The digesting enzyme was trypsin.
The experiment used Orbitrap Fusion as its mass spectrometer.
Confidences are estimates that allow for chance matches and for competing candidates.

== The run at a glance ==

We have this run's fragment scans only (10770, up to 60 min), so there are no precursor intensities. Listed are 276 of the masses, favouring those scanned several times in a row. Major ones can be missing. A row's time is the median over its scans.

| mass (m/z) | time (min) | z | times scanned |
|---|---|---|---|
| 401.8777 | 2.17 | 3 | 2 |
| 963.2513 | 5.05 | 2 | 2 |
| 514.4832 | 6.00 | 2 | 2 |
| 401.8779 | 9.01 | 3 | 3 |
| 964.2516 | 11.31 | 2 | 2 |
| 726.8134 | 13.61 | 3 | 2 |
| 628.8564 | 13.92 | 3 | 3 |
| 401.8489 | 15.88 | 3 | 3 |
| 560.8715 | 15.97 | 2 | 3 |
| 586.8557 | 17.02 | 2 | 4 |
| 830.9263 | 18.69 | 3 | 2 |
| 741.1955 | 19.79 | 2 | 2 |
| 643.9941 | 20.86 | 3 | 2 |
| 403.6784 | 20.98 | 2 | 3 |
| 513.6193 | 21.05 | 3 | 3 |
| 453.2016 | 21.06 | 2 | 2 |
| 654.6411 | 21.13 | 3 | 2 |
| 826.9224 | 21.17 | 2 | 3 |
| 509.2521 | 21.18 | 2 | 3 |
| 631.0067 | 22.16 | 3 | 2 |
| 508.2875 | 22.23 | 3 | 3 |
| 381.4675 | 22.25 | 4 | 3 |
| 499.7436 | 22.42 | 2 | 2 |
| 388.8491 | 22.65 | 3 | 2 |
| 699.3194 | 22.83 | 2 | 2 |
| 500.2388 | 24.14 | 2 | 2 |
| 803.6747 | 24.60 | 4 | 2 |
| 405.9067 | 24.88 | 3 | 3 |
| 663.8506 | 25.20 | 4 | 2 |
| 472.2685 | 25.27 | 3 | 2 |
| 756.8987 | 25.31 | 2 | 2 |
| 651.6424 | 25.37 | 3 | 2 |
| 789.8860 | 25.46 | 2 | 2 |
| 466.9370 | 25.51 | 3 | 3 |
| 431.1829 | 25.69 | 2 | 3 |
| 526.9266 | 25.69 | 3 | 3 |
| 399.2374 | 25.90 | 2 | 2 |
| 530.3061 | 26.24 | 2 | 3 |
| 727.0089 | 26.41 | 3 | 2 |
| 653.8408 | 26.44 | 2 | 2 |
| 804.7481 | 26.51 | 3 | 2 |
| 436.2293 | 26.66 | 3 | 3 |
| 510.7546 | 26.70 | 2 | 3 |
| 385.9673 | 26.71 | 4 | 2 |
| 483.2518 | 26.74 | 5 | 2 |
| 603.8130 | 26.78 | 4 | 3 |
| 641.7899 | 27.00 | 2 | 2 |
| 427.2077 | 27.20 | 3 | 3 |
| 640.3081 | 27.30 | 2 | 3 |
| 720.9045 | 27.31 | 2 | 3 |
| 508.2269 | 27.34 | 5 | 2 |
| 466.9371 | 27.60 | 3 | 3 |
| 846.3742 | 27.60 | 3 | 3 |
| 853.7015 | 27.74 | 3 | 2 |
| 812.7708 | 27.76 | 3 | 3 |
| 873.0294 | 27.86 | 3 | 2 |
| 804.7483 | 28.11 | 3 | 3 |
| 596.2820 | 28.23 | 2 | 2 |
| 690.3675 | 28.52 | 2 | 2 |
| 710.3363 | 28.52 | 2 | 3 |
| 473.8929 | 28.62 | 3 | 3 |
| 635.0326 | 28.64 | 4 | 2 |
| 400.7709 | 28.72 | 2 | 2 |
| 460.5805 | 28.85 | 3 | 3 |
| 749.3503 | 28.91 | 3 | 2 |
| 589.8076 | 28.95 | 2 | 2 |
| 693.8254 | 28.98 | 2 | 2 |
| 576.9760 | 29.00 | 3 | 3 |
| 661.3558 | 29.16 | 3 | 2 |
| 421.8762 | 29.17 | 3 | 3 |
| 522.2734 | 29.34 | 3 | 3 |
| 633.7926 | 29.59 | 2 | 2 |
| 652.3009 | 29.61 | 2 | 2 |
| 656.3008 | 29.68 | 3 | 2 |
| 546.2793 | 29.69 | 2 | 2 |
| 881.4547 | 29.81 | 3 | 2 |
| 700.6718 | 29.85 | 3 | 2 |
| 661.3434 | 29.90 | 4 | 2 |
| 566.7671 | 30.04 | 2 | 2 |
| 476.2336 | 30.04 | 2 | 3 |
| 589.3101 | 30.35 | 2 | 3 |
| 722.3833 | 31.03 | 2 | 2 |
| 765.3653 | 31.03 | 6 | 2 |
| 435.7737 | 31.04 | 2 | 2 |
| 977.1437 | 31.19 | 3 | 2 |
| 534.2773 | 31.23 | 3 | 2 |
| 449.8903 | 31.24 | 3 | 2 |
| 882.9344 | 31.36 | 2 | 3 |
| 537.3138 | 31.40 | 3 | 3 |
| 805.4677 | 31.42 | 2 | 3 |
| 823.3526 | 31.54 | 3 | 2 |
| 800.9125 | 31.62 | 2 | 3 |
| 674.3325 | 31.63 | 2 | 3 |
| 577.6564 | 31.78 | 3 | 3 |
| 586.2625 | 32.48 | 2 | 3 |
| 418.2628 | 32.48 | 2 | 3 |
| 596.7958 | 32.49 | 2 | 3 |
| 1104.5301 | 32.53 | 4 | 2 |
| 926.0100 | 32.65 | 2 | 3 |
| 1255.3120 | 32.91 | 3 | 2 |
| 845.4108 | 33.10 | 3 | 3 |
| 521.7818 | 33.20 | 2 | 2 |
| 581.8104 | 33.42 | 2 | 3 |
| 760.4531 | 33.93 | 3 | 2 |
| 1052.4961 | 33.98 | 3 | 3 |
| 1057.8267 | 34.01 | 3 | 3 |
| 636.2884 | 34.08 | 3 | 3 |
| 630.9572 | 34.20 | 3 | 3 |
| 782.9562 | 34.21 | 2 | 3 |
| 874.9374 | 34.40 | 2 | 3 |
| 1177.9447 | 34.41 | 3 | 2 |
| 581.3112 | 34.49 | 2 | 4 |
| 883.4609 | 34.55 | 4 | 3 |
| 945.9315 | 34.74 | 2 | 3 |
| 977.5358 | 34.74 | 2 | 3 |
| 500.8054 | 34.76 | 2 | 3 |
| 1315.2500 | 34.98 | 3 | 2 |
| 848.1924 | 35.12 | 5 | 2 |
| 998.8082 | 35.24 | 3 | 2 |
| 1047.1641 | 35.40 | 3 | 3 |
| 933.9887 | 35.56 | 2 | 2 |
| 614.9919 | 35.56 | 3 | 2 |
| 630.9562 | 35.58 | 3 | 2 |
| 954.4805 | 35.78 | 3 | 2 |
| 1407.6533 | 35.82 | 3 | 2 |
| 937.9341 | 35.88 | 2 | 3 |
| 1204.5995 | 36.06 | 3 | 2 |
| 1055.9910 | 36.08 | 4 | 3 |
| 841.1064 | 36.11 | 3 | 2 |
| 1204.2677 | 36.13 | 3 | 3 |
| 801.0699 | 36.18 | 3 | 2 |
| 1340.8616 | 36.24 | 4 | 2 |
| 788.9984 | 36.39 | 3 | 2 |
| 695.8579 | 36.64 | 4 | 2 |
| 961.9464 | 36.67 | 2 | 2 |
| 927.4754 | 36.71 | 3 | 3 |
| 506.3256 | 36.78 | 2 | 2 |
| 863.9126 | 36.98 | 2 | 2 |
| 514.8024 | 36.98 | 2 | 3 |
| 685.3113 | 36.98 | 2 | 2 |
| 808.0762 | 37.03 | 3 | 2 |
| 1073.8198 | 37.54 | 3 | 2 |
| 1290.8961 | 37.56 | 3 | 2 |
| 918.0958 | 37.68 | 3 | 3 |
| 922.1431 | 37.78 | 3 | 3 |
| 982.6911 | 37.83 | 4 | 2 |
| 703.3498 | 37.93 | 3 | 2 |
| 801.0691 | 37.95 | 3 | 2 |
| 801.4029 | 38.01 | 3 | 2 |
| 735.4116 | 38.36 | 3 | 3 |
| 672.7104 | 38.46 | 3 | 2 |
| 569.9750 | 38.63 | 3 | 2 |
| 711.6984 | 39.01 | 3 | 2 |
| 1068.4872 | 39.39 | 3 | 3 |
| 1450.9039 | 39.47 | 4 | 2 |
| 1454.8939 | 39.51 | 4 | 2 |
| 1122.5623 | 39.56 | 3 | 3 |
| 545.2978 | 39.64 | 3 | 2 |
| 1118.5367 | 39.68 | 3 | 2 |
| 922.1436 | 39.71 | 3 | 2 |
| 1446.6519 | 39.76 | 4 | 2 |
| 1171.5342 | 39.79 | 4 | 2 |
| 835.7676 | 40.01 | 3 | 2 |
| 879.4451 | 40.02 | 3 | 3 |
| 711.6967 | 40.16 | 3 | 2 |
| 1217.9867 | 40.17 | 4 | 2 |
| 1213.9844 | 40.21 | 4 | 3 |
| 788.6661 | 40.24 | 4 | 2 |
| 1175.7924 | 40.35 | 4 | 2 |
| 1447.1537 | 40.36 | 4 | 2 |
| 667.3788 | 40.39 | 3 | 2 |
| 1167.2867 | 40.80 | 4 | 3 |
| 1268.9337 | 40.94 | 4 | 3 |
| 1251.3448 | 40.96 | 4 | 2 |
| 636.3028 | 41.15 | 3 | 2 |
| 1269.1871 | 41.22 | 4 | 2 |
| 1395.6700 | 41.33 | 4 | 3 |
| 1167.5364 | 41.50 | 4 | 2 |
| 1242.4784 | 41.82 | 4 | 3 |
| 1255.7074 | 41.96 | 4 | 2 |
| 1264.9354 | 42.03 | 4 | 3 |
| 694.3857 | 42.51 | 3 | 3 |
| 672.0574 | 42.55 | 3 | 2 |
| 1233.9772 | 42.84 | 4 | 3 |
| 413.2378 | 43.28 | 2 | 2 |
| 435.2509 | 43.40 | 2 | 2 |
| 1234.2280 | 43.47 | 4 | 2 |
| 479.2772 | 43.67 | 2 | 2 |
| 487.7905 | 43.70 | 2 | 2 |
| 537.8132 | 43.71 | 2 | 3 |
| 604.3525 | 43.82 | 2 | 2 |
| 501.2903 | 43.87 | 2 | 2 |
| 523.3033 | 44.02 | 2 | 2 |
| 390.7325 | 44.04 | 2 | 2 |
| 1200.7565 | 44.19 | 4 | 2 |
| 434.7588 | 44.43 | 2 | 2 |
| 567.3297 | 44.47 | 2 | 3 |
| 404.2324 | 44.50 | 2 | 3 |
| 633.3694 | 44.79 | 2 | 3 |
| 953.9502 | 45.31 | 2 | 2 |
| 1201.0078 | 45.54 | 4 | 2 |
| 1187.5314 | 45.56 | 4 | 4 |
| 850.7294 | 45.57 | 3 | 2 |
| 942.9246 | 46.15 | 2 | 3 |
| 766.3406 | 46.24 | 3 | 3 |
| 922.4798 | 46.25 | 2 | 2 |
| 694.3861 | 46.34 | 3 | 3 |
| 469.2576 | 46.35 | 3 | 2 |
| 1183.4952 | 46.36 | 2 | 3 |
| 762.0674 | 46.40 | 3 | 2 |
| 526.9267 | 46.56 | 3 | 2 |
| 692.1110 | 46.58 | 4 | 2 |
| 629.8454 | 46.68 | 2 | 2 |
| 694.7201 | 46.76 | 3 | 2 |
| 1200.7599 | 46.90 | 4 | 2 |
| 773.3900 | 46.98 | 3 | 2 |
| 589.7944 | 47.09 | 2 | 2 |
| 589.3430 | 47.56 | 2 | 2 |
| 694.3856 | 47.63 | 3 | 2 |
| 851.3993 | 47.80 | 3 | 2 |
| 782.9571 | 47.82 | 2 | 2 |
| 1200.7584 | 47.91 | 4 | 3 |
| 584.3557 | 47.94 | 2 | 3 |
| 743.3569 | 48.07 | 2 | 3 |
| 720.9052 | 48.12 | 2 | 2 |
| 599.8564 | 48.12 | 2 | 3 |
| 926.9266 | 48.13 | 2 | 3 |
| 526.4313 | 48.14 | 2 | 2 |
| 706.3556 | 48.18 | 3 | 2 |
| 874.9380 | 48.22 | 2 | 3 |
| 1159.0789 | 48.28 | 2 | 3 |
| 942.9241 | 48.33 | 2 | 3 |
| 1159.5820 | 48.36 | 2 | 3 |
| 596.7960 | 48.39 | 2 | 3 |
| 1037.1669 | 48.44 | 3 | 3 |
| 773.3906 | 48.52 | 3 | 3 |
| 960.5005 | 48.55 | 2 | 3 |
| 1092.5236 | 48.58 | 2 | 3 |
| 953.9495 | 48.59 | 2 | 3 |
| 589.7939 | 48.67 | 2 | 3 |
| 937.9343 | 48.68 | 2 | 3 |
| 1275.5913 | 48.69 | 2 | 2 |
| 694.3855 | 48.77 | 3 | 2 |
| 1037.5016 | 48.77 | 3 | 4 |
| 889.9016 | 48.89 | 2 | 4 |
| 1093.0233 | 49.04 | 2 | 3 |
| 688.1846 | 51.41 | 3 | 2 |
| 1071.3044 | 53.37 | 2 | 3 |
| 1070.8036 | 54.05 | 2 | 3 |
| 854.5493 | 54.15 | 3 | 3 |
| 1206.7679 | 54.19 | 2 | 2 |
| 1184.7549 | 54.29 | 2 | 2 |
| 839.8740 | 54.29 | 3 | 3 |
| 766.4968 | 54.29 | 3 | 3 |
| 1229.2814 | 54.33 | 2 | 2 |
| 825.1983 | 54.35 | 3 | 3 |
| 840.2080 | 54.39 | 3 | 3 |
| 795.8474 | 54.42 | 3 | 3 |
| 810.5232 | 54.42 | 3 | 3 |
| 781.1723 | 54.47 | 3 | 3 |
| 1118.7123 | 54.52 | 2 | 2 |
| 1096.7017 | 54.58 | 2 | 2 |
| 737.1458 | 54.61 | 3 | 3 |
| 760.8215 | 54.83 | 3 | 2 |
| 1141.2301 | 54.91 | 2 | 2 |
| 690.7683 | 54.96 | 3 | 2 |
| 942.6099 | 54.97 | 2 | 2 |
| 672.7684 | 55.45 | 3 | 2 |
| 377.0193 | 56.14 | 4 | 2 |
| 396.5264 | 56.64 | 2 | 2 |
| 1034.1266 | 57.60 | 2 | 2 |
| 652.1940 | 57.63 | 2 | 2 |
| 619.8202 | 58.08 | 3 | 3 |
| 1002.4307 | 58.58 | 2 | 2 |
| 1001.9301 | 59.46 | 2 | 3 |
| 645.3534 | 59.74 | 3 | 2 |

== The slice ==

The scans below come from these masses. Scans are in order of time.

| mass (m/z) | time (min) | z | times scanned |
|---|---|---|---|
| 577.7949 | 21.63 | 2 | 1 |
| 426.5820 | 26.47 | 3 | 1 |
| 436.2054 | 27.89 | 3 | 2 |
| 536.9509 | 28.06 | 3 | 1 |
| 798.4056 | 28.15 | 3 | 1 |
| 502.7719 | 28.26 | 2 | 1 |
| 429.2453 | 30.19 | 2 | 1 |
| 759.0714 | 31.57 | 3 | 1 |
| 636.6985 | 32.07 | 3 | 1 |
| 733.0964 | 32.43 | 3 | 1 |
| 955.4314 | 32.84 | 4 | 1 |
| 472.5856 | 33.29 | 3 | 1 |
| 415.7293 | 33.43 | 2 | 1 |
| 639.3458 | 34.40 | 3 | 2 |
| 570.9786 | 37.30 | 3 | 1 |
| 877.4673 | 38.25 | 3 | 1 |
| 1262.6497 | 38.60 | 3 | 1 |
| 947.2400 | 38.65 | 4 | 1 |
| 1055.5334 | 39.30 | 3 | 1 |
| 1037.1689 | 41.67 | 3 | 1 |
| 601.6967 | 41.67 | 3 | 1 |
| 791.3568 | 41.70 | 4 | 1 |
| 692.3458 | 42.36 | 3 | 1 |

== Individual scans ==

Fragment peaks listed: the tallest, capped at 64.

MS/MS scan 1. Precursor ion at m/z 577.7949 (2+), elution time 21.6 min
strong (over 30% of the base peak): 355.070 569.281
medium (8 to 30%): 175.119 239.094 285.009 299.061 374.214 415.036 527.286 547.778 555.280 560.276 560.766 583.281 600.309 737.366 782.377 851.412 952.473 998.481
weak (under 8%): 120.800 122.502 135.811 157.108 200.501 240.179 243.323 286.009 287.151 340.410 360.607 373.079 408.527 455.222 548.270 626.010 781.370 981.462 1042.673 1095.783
Interpreted peaks: y1-18 (157.108) | y1 (175.119) | b2-17 (287.151) | y3 (374.214) | b7^2+ (455.222) | a4 (527.286) | b4 (555.280) | p-17^2+ (569.281) | y5-17 (583.281) | y5 (600.309) | y6 (737.366) | b6 (781.370) | y7 (851.412) | y8-17 (981.462) | y8 (998.481)
Best candidate: RFNHPEQAR
Estimated confidence: confident

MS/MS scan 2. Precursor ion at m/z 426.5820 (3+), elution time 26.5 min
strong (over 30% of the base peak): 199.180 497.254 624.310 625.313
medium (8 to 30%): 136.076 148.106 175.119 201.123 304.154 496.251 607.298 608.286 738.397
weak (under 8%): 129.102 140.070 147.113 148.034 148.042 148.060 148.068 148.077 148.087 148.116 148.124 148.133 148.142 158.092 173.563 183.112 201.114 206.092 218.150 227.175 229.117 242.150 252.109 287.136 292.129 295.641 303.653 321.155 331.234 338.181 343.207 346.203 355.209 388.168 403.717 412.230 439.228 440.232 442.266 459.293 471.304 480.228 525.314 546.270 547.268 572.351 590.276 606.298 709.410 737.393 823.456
Interpreted peaks: y1-17 (158.092) | y1 (175.119) | a2 (201.123) | b2 (229.117) | y3 (343.207) | y6-18^2+ (346.203) | y6^2+ (355.209) | y7-17^2+ (403.717) | y7^2+ (412.230) | y4 (471.304) | y9^2+ (525.314) | y5 (572.351) | y6 (709.410) | y7 (823.456)
Best candidate: DLLINHTKPAR
Estimated confidence: probable
Probably mixed in: LIQGTYR/2 at m/z 425.74, with b2 (227.175) | y2 (338.181) | y3 (439.228) | y4 (496.251) | y5 (624.310) | y6 (737.393)

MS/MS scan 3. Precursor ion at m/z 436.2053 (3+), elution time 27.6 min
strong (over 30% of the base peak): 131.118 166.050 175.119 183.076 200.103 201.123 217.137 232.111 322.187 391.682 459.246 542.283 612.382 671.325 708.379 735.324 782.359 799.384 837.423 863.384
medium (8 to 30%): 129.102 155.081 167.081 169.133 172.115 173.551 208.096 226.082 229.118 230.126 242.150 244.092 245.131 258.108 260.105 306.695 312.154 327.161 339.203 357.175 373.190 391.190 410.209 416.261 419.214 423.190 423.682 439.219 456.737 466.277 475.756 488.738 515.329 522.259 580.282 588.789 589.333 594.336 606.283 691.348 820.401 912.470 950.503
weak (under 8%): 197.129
Interpreted peaks: y1 (175.119) | b2-17 (183.076) | b2 (200.103) | y3^2+ (230.126) | y2 (322.187) | QML internal (373.190) | y6-18^2+ (423.190) | y6-17^2+ (423.682) | y7-64^2+ (456.737) | y3 (459.246) | y7^2+ (488.738) | y4-64 (542.283) | y4 (606.283) | y5-64 (671.325) | y5 (735.324) | y6-64 (799.384) | y6 (863.384) | y7-64 (912.470)
Best candidate: AQMLQEM[+15.9949]HFR
Estimated confidence: confident
Probably mixed in: LQDLENQYRK/3 at m/z 436.23, with b2 (242.150) | b3 (357.175) | y3 (466.277) | y4 (594.336) | y5 (708.379) | y6 (837.423) | y7 (950.503)

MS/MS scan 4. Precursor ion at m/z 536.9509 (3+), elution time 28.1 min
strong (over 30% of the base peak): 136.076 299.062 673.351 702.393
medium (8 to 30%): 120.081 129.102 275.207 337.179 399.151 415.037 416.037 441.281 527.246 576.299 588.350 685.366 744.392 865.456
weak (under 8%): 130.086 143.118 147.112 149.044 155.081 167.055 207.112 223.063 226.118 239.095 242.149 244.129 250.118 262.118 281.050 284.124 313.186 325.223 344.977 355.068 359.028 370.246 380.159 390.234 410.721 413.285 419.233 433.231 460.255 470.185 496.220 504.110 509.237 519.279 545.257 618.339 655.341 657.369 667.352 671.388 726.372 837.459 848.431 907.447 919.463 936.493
Interpreted peaks: b3-18^2+ (120.081) | y1-18 (129.102) | y1-17 (130.086) | Imm-Y (136.076) | y1 (147.112) | PG internal (155.081) | APG internal (226.118) | AGL internal (242.149) | DK internal (244.129) | FN internal (262.118) | y2 (275.207) | PGE internal (284.124) | AGLA internal (313.186) | y6^2+ (337.179) | b4 (370.246) | y3 (390.234) | PGED internal (399.151) | a5 (413.285) | b8^2+ (433.231) | b5 (441.281) | AFNY internal (496.220) | y4 (519.279) | PGEDK internal (527.246) | y5 (576.299) | b6 (588.350) | y6-18 (655.341) | y6 (673.351) | b7-17 (685.366) | b7 (702.393) | y7-18 (726.372) | y7 (744.392) | a8 (837.459) | b8-17 (848.431) | b8 (865.456) | y8 (907.447) | b9-17 (919.463) | b9 (936.493)
Best candidate: KAGLAFNYAPGEDKK
Estimated confidence: confident

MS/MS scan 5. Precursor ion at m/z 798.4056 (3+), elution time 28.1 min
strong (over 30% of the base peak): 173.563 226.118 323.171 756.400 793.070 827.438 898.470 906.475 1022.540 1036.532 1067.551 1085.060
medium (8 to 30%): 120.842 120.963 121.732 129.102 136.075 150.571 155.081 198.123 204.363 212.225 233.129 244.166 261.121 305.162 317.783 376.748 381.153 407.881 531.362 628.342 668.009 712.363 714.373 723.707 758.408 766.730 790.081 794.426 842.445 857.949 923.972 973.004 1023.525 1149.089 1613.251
Interpreted peaks: y1-18 (129.102) | Imm-Y (136.075) | b2 (155.081) | a3 (198.123) | b3 (226.118) | y2 (244.166) | b4-18 (305.162) | b4 (323.171) | y7 (628.342) | y9 (756.400) | y10 (827.438) | y11 (898.470)
Best candidate: GPAPHKPGLYGAEGYAAGAGGAQAPK
Estimated confidence: probable

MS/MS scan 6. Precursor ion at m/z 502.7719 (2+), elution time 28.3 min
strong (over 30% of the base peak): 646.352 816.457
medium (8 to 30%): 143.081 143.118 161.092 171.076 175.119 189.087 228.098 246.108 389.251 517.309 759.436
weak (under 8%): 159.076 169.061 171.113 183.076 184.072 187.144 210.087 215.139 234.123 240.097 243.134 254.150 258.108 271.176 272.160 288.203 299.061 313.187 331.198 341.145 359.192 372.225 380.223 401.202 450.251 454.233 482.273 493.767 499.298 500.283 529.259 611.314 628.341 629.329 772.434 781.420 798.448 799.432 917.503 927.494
Interpreted peaks: GL-28 internal (143.118) | TG internal (159.076) | a2 (161.092) | b2-18 (171.076) | GL internal (171.113) | y1 (175.119) | TI-28 internal (187.144) | b2 (189.087) | TI internal (215.139) | b3-18 (228.098) | EQ-18 internal (240.097) | LE internal (243.134) | b3 (246.108) | TGL-18 internal (254.150) | EQ internal (258.108) | y2-17 (271.176) | TGL internal (272.160) | y2 (288.203) | a4 (331.198) | b4 (359.192) | y3-17 (372.225) | y6^2+ (380.223) | y3 (389.251) | TGLE internal (401.202) | y8-18^2+ (450.251) | p-18^2+ (493.767) | y4-18 (499.298) | y4-17 (500.283) | y4 (517.309) | y5-18 (628.341) | y5-17 (629.329) | y5 (646.352) | y6 (759.436) | y7-18 (798.448) | y7-17 (799.432) | y7 (816.457) | y8 (917.503)
Best candidate: STGLEQTIR
Estimated confidence: confident

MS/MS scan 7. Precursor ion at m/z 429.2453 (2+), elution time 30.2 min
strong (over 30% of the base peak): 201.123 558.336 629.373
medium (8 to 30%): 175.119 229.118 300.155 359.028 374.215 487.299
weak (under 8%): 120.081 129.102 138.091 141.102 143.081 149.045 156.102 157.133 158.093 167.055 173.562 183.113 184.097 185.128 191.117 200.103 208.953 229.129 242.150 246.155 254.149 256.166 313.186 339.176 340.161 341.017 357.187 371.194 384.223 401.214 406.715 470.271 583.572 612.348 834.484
Interpreted peaks: AA internal (143.081) | LA-28 internal (157.133) | y1-17 (158.093) | y1 (175.119) | LA internal (185.128) | QA internal (200.103) | a2 (201.123) | b2 (229.118) | y2-17 (229.129) | IQ internal (242.150) | y2 (246.155) | LAA internal (256.166) | b3 (300.155) | AIQ internal (313.186) | y3-17 (357.187) | b4 (371.194) | y3 (374.215) | AAIQ internal (384.223) | y4-17 (470.271) | y4 (487.299) | y5 (558.336) | y6-17 (612.348) | y6 (629.373)
Best candidate: DLAAIQAR
Estimated confidence: confident

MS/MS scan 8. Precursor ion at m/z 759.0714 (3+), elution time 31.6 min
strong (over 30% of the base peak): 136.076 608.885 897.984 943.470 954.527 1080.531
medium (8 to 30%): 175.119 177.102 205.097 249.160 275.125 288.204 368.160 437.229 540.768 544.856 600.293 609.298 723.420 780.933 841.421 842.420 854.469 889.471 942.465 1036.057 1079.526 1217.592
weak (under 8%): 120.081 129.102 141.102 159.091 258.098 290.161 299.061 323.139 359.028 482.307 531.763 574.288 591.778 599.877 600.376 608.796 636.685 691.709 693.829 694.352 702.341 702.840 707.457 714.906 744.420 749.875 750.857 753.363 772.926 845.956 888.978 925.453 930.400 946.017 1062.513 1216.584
Interpreted peaks: Imm-F (120.081) | Imm-Y (136.076) | y1 (175.119) | a2 (177.102) | b2 (205.097) | y2 (288.204) | b3 (368.160) | y4 (482.307) | y9^2+ (544.856) | y10-17^2+ (600.376) | y10^2+ (608.885) | y16^3+ (636.685) | y6 (707.457) | y12-17^2+ (714.906) | y12^2+ (723.420) | y13^2+ (780.933) | y14-17^2+ (845.956) | y14^2+ (854.469) | y15-18^2+ (888.978) | y15-17^2+ (889.471) | y15^2+ (897.984) | y16-17^2+ (946.017) | y16^2+ (954.527) | y17^2+ (1036.057)
Best candidate: GFYISFDNDQPKRPKPPLR
Estimated confidence: confident

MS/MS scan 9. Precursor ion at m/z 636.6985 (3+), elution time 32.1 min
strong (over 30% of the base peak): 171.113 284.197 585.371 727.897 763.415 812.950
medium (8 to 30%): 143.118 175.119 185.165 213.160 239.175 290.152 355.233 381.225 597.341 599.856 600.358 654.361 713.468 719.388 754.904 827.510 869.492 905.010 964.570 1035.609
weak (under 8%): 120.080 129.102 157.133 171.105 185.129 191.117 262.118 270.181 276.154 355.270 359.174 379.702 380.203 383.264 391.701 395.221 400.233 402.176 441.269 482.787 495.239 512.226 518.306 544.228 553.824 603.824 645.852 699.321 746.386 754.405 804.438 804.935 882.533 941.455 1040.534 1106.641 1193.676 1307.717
Interpreted peaks: Imm-F (120.080) | a2 (143.118) | AL-28 internal (157.133) | b2 (171.113) | y1 (175.119) | AL internal (185.129) | LV-28 internal (185.165) | LV internal (213.160) | FN internal (262.118) | b3 (284.197) | ALVA internal (355.233) | a4 (355.270) | HNK internal (380.203) | b4 (383.264) | y8^2+ (482.787) | y9^2+ (518.306) | y10^2+ (553.824) | y5 (585.371) | y11^2+ (597.341) | y12-17^2+ (645.852) | y12^2+ (654.361) | y6 (713.468) | y13-17^2+ (719.388) | y13^2+ (727.897) | b15^2+ (754.405) | y14-17^2+ (754.904) | y14^2+ (763.415) | y15-17^2+ (804.438) | y15-17^2+ isotope (804.935) | y15^2+ (812.950) | y7 (827.510) | y16^2+ (869.492) | y17^2+ (905.010) | y8 (964.570) | y9 (1035.609) | y10 (1106.641) | y11 (1193.676) | y12 (1307.717)
Best candidate: VALVAFNSAAHNKPSLIR
Estimated confidence: confident

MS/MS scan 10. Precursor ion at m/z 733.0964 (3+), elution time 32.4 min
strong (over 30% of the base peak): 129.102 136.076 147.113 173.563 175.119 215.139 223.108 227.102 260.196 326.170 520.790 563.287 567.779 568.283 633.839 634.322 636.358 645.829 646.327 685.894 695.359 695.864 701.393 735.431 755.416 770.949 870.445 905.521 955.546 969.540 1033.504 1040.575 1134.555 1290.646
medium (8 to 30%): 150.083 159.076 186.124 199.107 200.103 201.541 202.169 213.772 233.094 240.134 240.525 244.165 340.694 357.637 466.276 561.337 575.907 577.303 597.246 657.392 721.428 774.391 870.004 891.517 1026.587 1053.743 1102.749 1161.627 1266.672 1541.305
Interpreted peaks: y1-18 (129.102) | y1 (147.113) | y2 (260.196) | b11^2+ (636.358) | y6 (657.392) | b12^2+ (685.894) | b13^2+ (735.431) | b6-17 (755.416) | b14^2+ (770.949) | b16^2+ (870.004) | b17^2+ (905.521) | b18^2+ (969.540)
Best candidate: RRPHQPAFPALVVAPTAQIK
Estimated confidence: probable

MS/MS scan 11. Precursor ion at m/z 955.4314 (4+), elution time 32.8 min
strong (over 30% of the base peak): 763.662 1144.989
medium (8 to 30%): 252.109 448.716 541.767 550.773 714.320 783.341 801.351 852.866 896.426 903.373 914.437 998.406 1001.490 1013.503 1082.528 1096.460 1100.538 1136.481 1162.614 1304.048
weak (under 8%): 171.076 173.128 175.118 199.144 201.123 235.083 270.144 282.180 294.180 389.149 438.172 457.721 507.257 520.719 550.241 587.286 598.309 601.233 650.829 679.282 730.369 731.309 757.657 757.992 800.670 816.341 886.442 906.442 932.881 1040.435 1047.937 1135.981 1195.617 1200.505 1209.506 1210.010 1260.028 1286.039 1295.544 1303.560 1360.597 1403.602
Interpreted peaks: LS-28 internal (173.128) | y1 (175.118) | LS internal (201.123) | b2-17 (235.083) | b2 (252.109) | PPV internal (294.180) | b4 (438.172) | b8-18^2+ (448.716) | b8^2+ (457.721) | b9^2+ (507.257) | y8^2+ (520.719) | b10-18^2+ (541.767) | b10^2+ (550.773) | b11-18^2+ (598.309) | b5 (601.233) | b12^2+ (650.829) | b6 (714.320) | y20^3+ (731.309) | y21^3+ (763.662) | b7-18 (783.341) | b7 (801.351) | y6 (816.341) | y16^2+ (852.866) | a8 (886.442) | b8-18 (896.426) | y7 (903.373) | b8 (914.437) | y17^2+ (932.881) | y18^2+ (998.406) | b9 (1013.503) | y8 (1040.435) | y19^2+ (1047.937) | b10-18 (1082.528) | y20^2+ (1096.460) | b10 (1100.538) | y21-18^2+ (1135.981) | y21-17^2+ (1136.481) | y21^2+ (1144.989) | b11-18 (1195.617) | y22-18^2+ (1200.505) | y22^2+ (1209.506) | y22^2+ isotope (1210.010) | y23^2+ (1260.028) | y24^2+ (1303.560) | y26^2+ (1403.602)
Best candidate: NHGEYLSLVSLSTEPPVMC[+57.0215]HGGGPSTAHSH[+15.9949]EQC[+57.0215]AR
Estimated confidence: confident

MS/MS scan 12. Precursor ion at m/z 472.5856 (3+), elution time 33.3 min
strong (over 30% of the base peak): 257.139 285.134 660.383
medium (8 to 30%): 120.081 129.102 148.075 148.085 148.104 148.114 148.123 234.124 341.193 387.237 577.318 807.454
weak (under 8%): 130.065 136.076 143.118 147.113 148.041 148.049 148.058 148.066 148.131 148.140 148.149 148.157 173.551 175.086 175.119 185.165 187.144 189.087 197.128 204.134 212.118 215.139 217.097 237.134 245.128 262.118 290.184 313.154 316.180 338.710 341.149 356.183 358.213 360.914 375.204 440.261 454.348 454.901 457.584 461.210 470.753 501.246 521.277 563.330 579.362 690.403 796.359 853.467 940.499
Interpreted peaks: Imm-F (120.081) | y1-18 (129.102) | Imm-Y (136.076) | y1 (147.113) | y2 (204.134) | y4-17^2+ (212.118) | a2 (234.124) | b2 (262.118) | y3 (341.193) | b3 (375.204) | y4 (440.261) | y8^2+ (470.753) | SYLH internal (501.246) | y9^2+ (521.277) | y5 (577.318) | y6 (690.403) | y7 (853.467) | y8 (940.499)
Best candidate: NFITSYLHVHGK
Estimated confidence: confident

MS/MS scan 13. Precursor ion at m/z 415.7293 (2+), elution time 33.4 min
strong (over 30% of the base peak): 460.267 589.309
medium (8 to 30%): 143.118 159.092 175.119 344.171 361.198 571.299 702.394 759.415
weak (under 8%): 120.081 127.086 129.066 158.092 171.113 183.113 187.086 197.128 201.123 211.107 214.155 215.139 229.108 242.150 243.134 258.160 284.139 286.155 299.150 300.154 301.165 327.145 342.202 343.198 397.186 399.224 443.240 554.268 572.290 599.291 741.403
Interpreted peaks: b2 (129.066) | GI-28 internal (143.118) | y1-17 (158.092) | Imm-W (159.092) | GI internal (171.113) | y1 (175.119) | a3 (214.155) | IE-28 internal (215.139) | b3 (242.150) | IE internal (243.134) | y4-18^2+ (286.155) | GIE internal (300.154) | IEV internal (342.202) | y2-17 (344.171) | y2 (361.198) | GIEV internal (399.224) | y3-17 (443.240) | y3 (460.267) | y4-18 (571.299) | y4 (589.309) | y5 (702.394) | y6-18 (741.403) | y6 (759.415)
Best candidate: AGIEVWR
Estimated confidence: confident

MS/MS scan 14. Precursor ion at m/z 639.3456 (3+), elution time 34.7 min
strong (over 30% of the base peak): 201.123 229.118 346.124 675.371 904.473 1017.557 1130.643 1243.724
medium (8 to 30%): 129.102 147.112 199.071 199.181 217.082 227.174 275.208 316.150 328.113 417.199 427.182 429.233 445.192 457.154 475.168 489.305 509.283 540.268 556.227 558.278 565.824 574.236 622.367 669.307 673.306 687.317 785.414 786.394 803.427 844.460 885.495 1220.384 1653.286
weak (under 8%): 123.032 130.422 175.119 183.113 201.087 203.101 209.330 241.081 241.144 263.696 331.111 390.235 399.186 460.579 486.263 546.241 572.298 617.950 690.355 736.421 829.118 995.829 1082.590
Interpreted peaks: y1-18 (129.102) | y1 (147.112) | ES-18 internal (199.071) | II-28 internal (199.181) | a2 (201.123) | ES internal (217.082) | II internal (227.174) | b2 (229.118) | y2 (275.208) | SEV internal (316.150) | EES-18 internal (328.113) | EES internal (346.124) | y3 (390.235) | a4 (417.199) | b4-18 (427.182) | SEVI internal (429.233) | b4 (445.192) | EESE internal (475.168) | y4 (489.305) | y9^2+ (509.283) | a5 (546.241) | b5-18 (556.227) | y10^2+ (565.824) | b5 (574.236) | y11^2+ (622.367) | b6 (673.306) | y6 (675.371) | y13^2+ (736.421) | y7-18 (785.414) | b7 (786.394) | y7 (803.427) | y15^2+ (844.460) | y8 (904.473) | y9 (1017.557) | y10 (1130.643) | y11 (1243.724)
Best candidate: VEESEVIIITQGEVDKK
Estimated confidence: confident

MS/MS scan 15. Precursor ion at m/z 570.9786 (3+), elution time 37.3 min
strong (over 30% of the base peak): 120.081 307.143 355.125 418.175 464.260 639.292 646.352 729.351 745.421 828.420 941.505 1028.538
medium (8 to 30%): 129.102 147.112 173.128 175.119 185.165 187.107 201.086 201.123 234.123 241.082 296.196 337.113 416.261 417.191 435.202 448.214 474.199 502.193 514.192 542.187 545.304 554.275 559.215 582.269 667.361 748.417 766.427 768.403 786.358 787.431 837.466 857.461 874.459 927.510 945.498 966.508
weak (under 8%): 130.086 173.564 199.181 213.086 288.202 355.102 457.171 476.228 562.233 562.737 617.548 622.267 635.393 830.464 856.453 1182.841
Interpreted peaks: y1 (175.119) | y2 (288.202) | y3 (416.261) | y4 (545.304) | b5 (554.275) | y5 (646.352) | b6 (667.361) | y6 (745.421) | b7-18 (748.417) | b7 (766.427) | b8 (837.466) | y7-18 (856.453) | y7 (874.459) | y8 (945.498) | b9 (966.508)
Best candidate: MAHTLLVAEVTEQLR
Estimated confidence: confident

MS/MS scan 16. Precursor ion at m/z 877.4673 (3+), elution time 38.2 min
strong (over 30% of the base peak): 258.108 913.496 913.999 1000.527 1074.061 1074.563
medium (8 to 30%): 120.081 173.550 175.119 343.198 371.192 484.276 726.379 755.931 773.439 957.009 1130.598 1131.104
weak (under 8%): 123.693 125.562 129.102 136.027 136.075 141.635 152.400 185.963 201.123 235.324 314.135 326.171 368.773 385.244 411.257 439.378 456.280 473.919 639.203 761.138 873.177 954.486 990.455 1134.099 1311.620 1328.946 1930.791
Interpreted peaks: Imm-F (120.081) | y1 (175.119) | IS internal (201.123) | b3 (258.108) | a4 (343.198) | b4 (371.192) | a5 (456.280) | b5 (484.276) | y14^2+ (755.931) | y7 (773.439) | y17^2+ (913.496) | y17^2+ isotope (913.999) | y18^2+ (957.009) | y19^2+ (1000.527) | y20^2+ (1074.061) | y20^2+ isotope (1074.563) | y21^2+ (1130.598) | y21^2+ isotope (1131.104)
Best candidate: AADLLFSSPSMPNISLGRPHVPAPR
Estimated confidence: probable

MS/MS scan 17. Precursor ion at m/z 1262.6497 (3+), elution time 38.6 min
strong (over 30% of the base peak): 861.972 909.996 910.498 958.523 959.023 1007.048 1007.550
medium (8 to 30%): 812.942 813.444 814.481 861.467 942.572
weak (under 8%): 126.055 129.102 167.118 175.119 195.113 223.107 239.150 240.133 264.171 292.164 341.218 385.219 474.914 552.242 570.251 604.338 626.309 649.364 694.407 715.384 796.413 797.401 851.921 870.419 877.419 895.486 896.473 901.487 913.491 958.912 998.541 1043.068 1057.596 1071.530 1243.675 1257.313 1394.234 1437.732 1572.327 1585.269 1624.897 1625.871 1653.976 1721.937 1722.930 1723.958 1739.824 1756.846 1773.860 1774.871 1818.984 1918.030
Interpreted peaks: PP-28 internal (167.118) | y1 (175.119) | PP internal (195.113) | b2-18 (239.150) | b2-17 (240.133) | PPP internal (292.164) | b3 (385.219) | y5 (604.338) | b5-18 (626.309) | b7-18 (796.413) | b7-17 (797.401) | y14^2+ (812.942) | y14^2+ isotope (813.444) | y7 (814.481) | b17^2+ (851.921) | y15^2+ (861.467) | y15^2+ isotope (861.972) | b8-18 (895.486) | b8-17 (896.473) | y16-17^2+ (901.487) | y16^2+ (909.996) | y16^2+ isotope (910.498) | b8 (913.491) | y8 (942.572) | y17^2+ (958.523) | y17^2+ isotope (959.023) | y18-17^2+ (998.541) | y18^2+ (1007.048) | y18^2+ isotope (1007.550) | y9 (1057.596) | y10 (1243.675) | y15 (1721.937) | y15 isotope (1722.930) | b18-17 (1756.846) | b18 (1773.860) | b18 isotope (1774.871) | y16 (1818.984)
Best candidate: QKQQMGLVSGFGPDTGAAPPPPPVNAWDKPISQTLR
Estimated confidence: probable

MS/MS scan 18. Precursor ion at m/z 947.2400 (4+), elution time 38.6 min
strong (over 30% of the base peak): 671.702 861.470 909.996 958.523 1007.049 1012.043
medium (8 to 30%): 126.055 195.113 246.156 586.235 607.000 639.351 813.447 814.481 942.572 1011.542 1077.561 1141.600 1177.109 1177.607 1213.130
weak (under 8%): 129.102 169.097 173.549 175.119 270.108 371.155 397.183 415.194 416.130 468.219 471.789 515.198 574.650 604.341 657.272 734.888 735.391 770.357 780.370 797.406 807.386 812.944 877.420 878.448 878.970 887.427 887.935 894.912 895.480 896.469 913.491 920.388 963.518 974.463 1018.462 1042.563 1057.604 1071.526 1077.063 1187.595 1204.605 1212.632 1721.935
Same neutral mass as scan 17, in a different charge state and at about the same time. The peaks in common include scan 17's y8, y9, y14^2+, y15, y15^2+, y16^2+, y17^2+ and y18^2+.
Interpreted peaks: AP internal (169.097) | y1 (175.119) | PP internal (195.113) | GPD internal (270.108) | GPDT internal (371.155) | y8^2+ (471.789) | y15^3+ (574.650) | y5 (604.341) | y16^3+ (607.000) | y17^3+ (639.351) | y18^3+ (671.702) | b16-18^2+ (807.386) | y14^2+ (812.944) | y14^2+ isotope (813.447) | y7 (814.481) | y15^2+ (861.470) | b18^2+ (887.427) | b18^2+ isotope (887.935) | b8-18 (895.480) | b8-17 (896.469) | y16^2+ (909.996) | b8 (913.491) | y8 (942.572) | y17^2+ (958.523) | y18^2+ (1007.049) | y19^2+ (1042.563) | y9 (1057.604) | b11-17 (1187.595) | b11 (1204.605) | y15 (1721.935)
Best candidate: QKQQMGLVSGFGPDTGAAPPPPPVNAWDKPISQTLR
Estimated confidence: probable

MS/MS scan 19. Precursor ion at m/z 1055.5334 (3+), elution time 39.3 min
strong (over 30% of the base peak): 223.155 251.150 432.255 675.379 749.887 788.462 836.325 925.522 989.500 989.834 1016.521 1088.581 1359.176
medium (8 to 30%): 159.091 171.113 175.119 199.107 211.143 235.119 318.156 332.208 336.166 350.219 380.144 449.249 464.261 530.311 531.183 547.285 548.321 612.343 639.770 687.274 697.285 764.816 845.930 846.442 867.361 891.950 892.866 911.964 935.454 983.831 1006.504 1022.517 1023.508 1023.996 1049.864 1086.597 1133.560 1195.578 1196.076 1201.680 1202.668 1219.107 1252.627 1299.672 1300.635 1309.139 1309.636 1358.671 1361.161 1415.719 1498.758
Interpreted peaks: a2 (171.113) | y1 (175.119) | b2 (199.107) | b3-18 (318.156) | b3 (336.166) | HLV internal (350.219) | y4 (432.255) | b4 (449.249) | HLVN internal (464.261) | b5-18 (530.311) | y5 (547.285) | b5 (548.321) | y6 (675.379) | y7 (788.462) | y14^2+ (845.930) | y8 (925.522) | y25^3+ (989.500) | y25^3+ isotope (989.834) | y17^2+ (1016.521) | p-17^3+ (1049.864) | y9 (1088.581) | b10 (1133.560) | y20^2+ (1195.578) | y20^2+ isotope (1196.076) | y10 (1201.680) | y22^2+ (1309.139) | y22^2+ isotope (1309.636) | y23^2+ (1358.671) | y23^2+ isotope (1359.176)
Best candidate: TPHLVNLNEDPLMSEC[+57.0215]LLYHIKDGVTR
Estimated confidence: confident

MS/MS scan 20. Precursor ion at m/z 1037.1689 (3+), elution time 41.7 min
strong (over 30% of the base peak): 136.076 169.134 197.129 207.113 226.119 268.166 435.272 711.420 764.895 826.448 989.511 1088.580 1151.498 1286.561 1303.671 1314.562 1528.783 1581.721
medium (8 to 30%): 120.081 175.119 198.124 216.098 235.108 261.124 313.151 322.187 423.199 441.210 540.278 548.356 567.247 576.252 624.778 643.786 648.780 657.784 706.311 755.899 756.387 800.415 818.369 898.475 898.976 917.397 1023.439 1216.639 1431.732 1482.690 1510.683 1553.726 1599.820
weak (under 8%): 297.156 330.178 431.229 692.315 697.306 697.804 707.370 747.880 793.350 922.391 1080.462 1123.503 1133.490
Interpreted peaks: Imm-F (120.081) | Imm-Y (136.076) | PV-28 internal (169.134) | y1 (175.119) | PV internal (197.129) | PQ-28 internal (198.124) | a2 (207.113) | QS internal (216.098) | PQ internal (226.119) | b2 (235.108) | YP internal (261.124) | PVA internal (268.166) | APQ internal (297.156) | PQS internal (313.151) | y2 (322.187) | YPVA internal (431.229) | y3 (435.272) | PQSQ internal (441.210) | PQSQV internal (540.278) | y4 (548.356) | b10-18^2+ (567.247) | b10^2+ (576.252) | b11-18^2+ (648.780) | b11^2+ (657.784) | b12-18^2+ (697.306) | b12-17^2+ (697.804) | b12^2+ (706.311) | y11-18^2+ (707.370) | y5 (711.420) | y12-17^2+ (756.387) | y12^2+ (764.895) | b7 (793.350) | y13^2+ (800.415) | y6 (826.448) | y15^2+ (898.475) | y15^2+ isotope (898.976) | b8 (922.391) | y7 (989.511) | b9 (1023.439) | y8 (1088.580) | a10 (1123.503) | b10-18 (1133.490) | b10 (1151.498) | y9 (1216.639) | a11 (1286.561) | y10 (1303.671) | b11 (1314.562) | y11 (1431.732) | a13 (1482.690) | b13 (1510.683) | y12 (1528.783) | a14 (1553.726) | b14 (1581.721) | y13 (1599.820)
Best candidate: SFGTEDRETQYPVAPQSQVYDYILFR
Estimated confidence: confident

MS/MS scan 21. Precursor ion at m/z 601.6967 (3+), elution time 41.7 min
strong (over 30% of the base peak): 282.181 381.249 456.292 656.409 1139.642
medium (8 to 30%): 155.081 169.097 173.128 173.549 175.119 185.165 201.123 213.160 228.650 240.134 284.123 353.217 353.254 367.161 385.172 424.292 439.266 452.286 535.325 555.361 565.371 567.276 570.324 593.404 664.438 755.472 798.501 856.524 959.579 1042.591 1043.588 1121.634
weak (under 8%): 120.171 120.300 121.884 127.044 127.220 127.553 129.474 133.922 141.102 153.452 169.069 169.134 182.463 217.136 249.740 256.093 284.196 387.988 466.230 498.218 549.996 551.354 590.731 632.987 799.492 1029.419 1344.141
Interpreted peaks: AP-28 internal (141.102) | PG internal (155.081) | AP internal (169.097) | TV-28 internal (173.128) | y1 (175.119) | a2 (185.165) | TV internal (201.123) | b2 (213.160) | y4^2+ (228.650) | APA internal (240.134) | PAL internal (282.181) | PGE internal (284.123) | b3 (284.196) | APAL internal (353.217) | a4 (353.254) | b4 (381.249) | PGET internal (385.172) | a5 (424.292) | y4-17 (439.266) | b5 (452.286) | y4 (456.292) | PALVPG internal (535.325) | y5 (555.361) | b6 (565.371) | y11^2+ (570.324) | y6 (656.409) | b7 (664.438) | y7 (755.472) | y8 (856.524) | y10 (1042.591) | y10 isotope (1043.588) | y11-18 (1121.634) | y11 (1139.642)
Best candidate: IVAPALVPGETVTVPALR
Estimated confidence: confident

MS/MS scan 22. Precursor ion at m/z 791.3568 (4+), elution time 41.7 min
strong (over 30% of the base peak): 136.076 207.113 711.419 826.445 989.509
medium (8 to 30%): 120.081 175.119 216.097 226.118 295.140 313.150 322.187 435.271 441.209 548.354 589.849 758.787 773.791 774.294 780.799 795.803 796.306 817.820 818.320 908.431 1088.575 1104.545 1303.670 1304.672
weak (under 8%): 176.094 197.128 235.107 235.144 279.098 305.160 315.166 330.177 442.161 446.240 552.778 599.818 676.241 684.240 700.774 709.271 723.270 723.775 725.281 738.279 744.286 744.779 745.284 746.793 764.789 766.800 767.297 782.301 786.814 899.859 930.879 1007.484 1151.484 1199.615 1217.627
Relative to scan 20, the neutral mass is about 52.91 Da heavier. Shared peaks include scan 20's y2, y3, y4, y5, y6, y7, y8 and y10. Shifted by that mass, divided by the ion's charge: that scan's b11^2+ to 684.240.
Interpreted peaks: Imm-F (120.081) | Imm-Y (136.076) | y1 (175.119) | PV internal (197.128) | a2 (207.113) | QS internal (216.097) | PQ internal (226.118) | b2 (235.107) | YD internal (279.098) | PQS-18 internal (295.140) | y2-17 (305.160) | PQS internal (313.150) | SQV internal (315.166) | y2 (322.187) | y3 (435.271) | PQSQ internal (441.209) | YDY internal (442.161) | y4 (548.354) | y9-18^2+ (599.818) | b11^2+ (684.240) | y5 (711.419) | b13-17^2+ (773.791) | b13-17^2+ isotope (774.294) | b13^2+ (782.301) | b14^2+ (817.820) | b14^2+ isotope (818.320) | y6 (826.445) | y7 (989.509) | y8 (1088.575) | y9-17 (1199.615) | y10 (1303.670) | y10 isotope (1304.672)
Best candidate: SFGTEDRETQYPVAPQSQVYDYILFR + an iron(III) ion in place of three protons (+52.911 Da) (site open)
Estimated confidence: probable

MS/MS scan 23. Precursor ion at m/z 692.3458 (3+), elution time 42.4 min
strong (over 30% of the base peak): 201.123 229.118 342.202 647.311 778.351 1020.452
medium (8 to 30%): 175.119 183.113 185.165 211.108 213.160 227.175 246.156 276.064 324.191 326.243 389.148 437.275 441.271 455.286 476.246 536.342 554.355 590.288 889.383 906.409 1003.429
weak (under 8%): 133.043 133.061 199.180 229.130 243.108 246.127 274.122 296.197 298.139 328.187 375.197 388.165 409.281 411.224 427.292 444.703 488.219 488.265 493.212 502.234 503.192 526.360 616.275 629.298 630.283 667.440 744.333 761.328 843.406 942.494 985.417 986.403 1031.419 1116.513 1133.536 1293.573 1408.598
Interpreted peaks: Imm-C(cam) (133.043) | y1 (175.119) | VL-28 internal (185.165) | LL-28 internal (199.180) | a2 (201.123) | b2-18 (211.108) | VL internal (213.160) | LL internal (227.175) | b2 (229.118) | y2-17 (229.130) | NQ internal (243.108) | C[+57.0215]L-28 internal (246.127) | y2 (246.156) | C[+57.0215]L internal (274.122) | DC[+57.0215] internal (276.064) | b3-18 (324.191) | VLL internal (326.243) | VLD internal (328.187) | b3 (342.202) | y3 (375.197) | C[+57.0215]LN internal (388.165) | LDC[+57.0215] internal (389.148) | a4 (427.292) | b4-18 (437.275) | LVLD internal (441.271) | y8-18^2+ (444.703) | b4 (455.286) | y4 (476.246) | VLDC[+57.0215] internal (488.219) | LDC[+57.0215]L internal (502.234) | DC[+57.0215]LN internal (503.192) | a5 (526.360) | b5-18 (536.342) | b5 (554.355) | y5 (590.288) | y6-18 (629.298) | y6-17 (630.283) | y6 (647.311) | b6 (667.440) | y7 (778.351) | y8-17 (889.383) | y8 (906.409) | b8 (942.494) | y9-17 (1003.429) | y9 (1020.452) | y10-17 (1116.513) | y10 (1133.536) | y11 (1293.573) | y12 (1408.598)
Best candidate: EVLLVLDC[+57.0215]LNQMGNTEAR
Estimated confidence: confident

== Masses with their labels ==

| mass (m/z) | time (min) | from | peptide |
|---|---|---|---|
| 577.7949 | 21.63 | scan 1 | RFNHPEQAR |
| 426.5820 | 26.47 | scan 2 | DLLINHTKPAR |
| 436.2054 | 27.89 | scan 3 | AQMLQEM[+15.9949]HFR |
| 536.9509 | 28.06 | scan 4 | KAGLAFNYAPGEDKK |
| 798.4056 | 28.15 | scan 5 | GPAPHKPGLYGAEGYAAGAGGAQAPK |
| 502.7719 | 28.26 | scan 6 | STGLEQTIR |
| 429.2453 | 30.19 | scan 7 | DLAAIQAR |
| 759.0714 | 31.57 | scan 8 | GFYISFDNDQPKRPKPPLR |
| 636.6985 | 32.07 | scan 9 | VALVAFNSAAHNKPSLIR |
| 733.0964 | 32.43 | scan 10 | RRPHQPAFPALVVAPTAQIK |
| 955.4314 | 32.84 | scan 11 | NHGEYLSLVSLSTEPPVMC[+57.0215]HGGGPSTAHSH[+15.9949]EQC[+57.0215]AR |
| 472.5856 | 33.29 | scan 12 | NFITSYLHVHGK |
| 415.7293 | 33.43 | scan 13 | AGIEVWR |
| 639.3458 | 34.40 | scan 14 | VEESEVIIITQGEVDKK |
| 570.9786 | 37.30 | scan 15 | MAHTLLVAEVTEQLR |
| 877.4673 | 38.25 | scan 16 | AADLLFSSPSMPNISLGRPHVPAPR |
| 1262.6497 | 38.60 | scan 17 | QKQQMGLVSGFGPDTGAAPPPPPVNAWDKPISQTLR |
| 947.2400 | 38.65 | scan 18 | QKQQMGLVSGFGPDTGAAPPPPPVNAWDKPISQTLR |
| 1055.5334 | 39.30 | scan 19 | TPHLVNLNEDPLMSEC[+57.0215]LLYHIKDGVTR |
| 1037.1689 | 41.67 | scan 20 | SFGTEDRETQYPVAPQSQVYDYILFR |
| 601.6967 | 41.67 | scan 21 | IVAPALVPGETVTVPALR |
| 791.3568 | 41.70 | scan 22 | SFGTEDRETQYPVAPQSQVYDYILFR with an iron(III) ion in place of three protons (+52.911 Da) (unlocalised) |
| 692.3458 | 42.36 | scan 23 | EVLLVLDC[+57.0215]LNQMGNTEAR |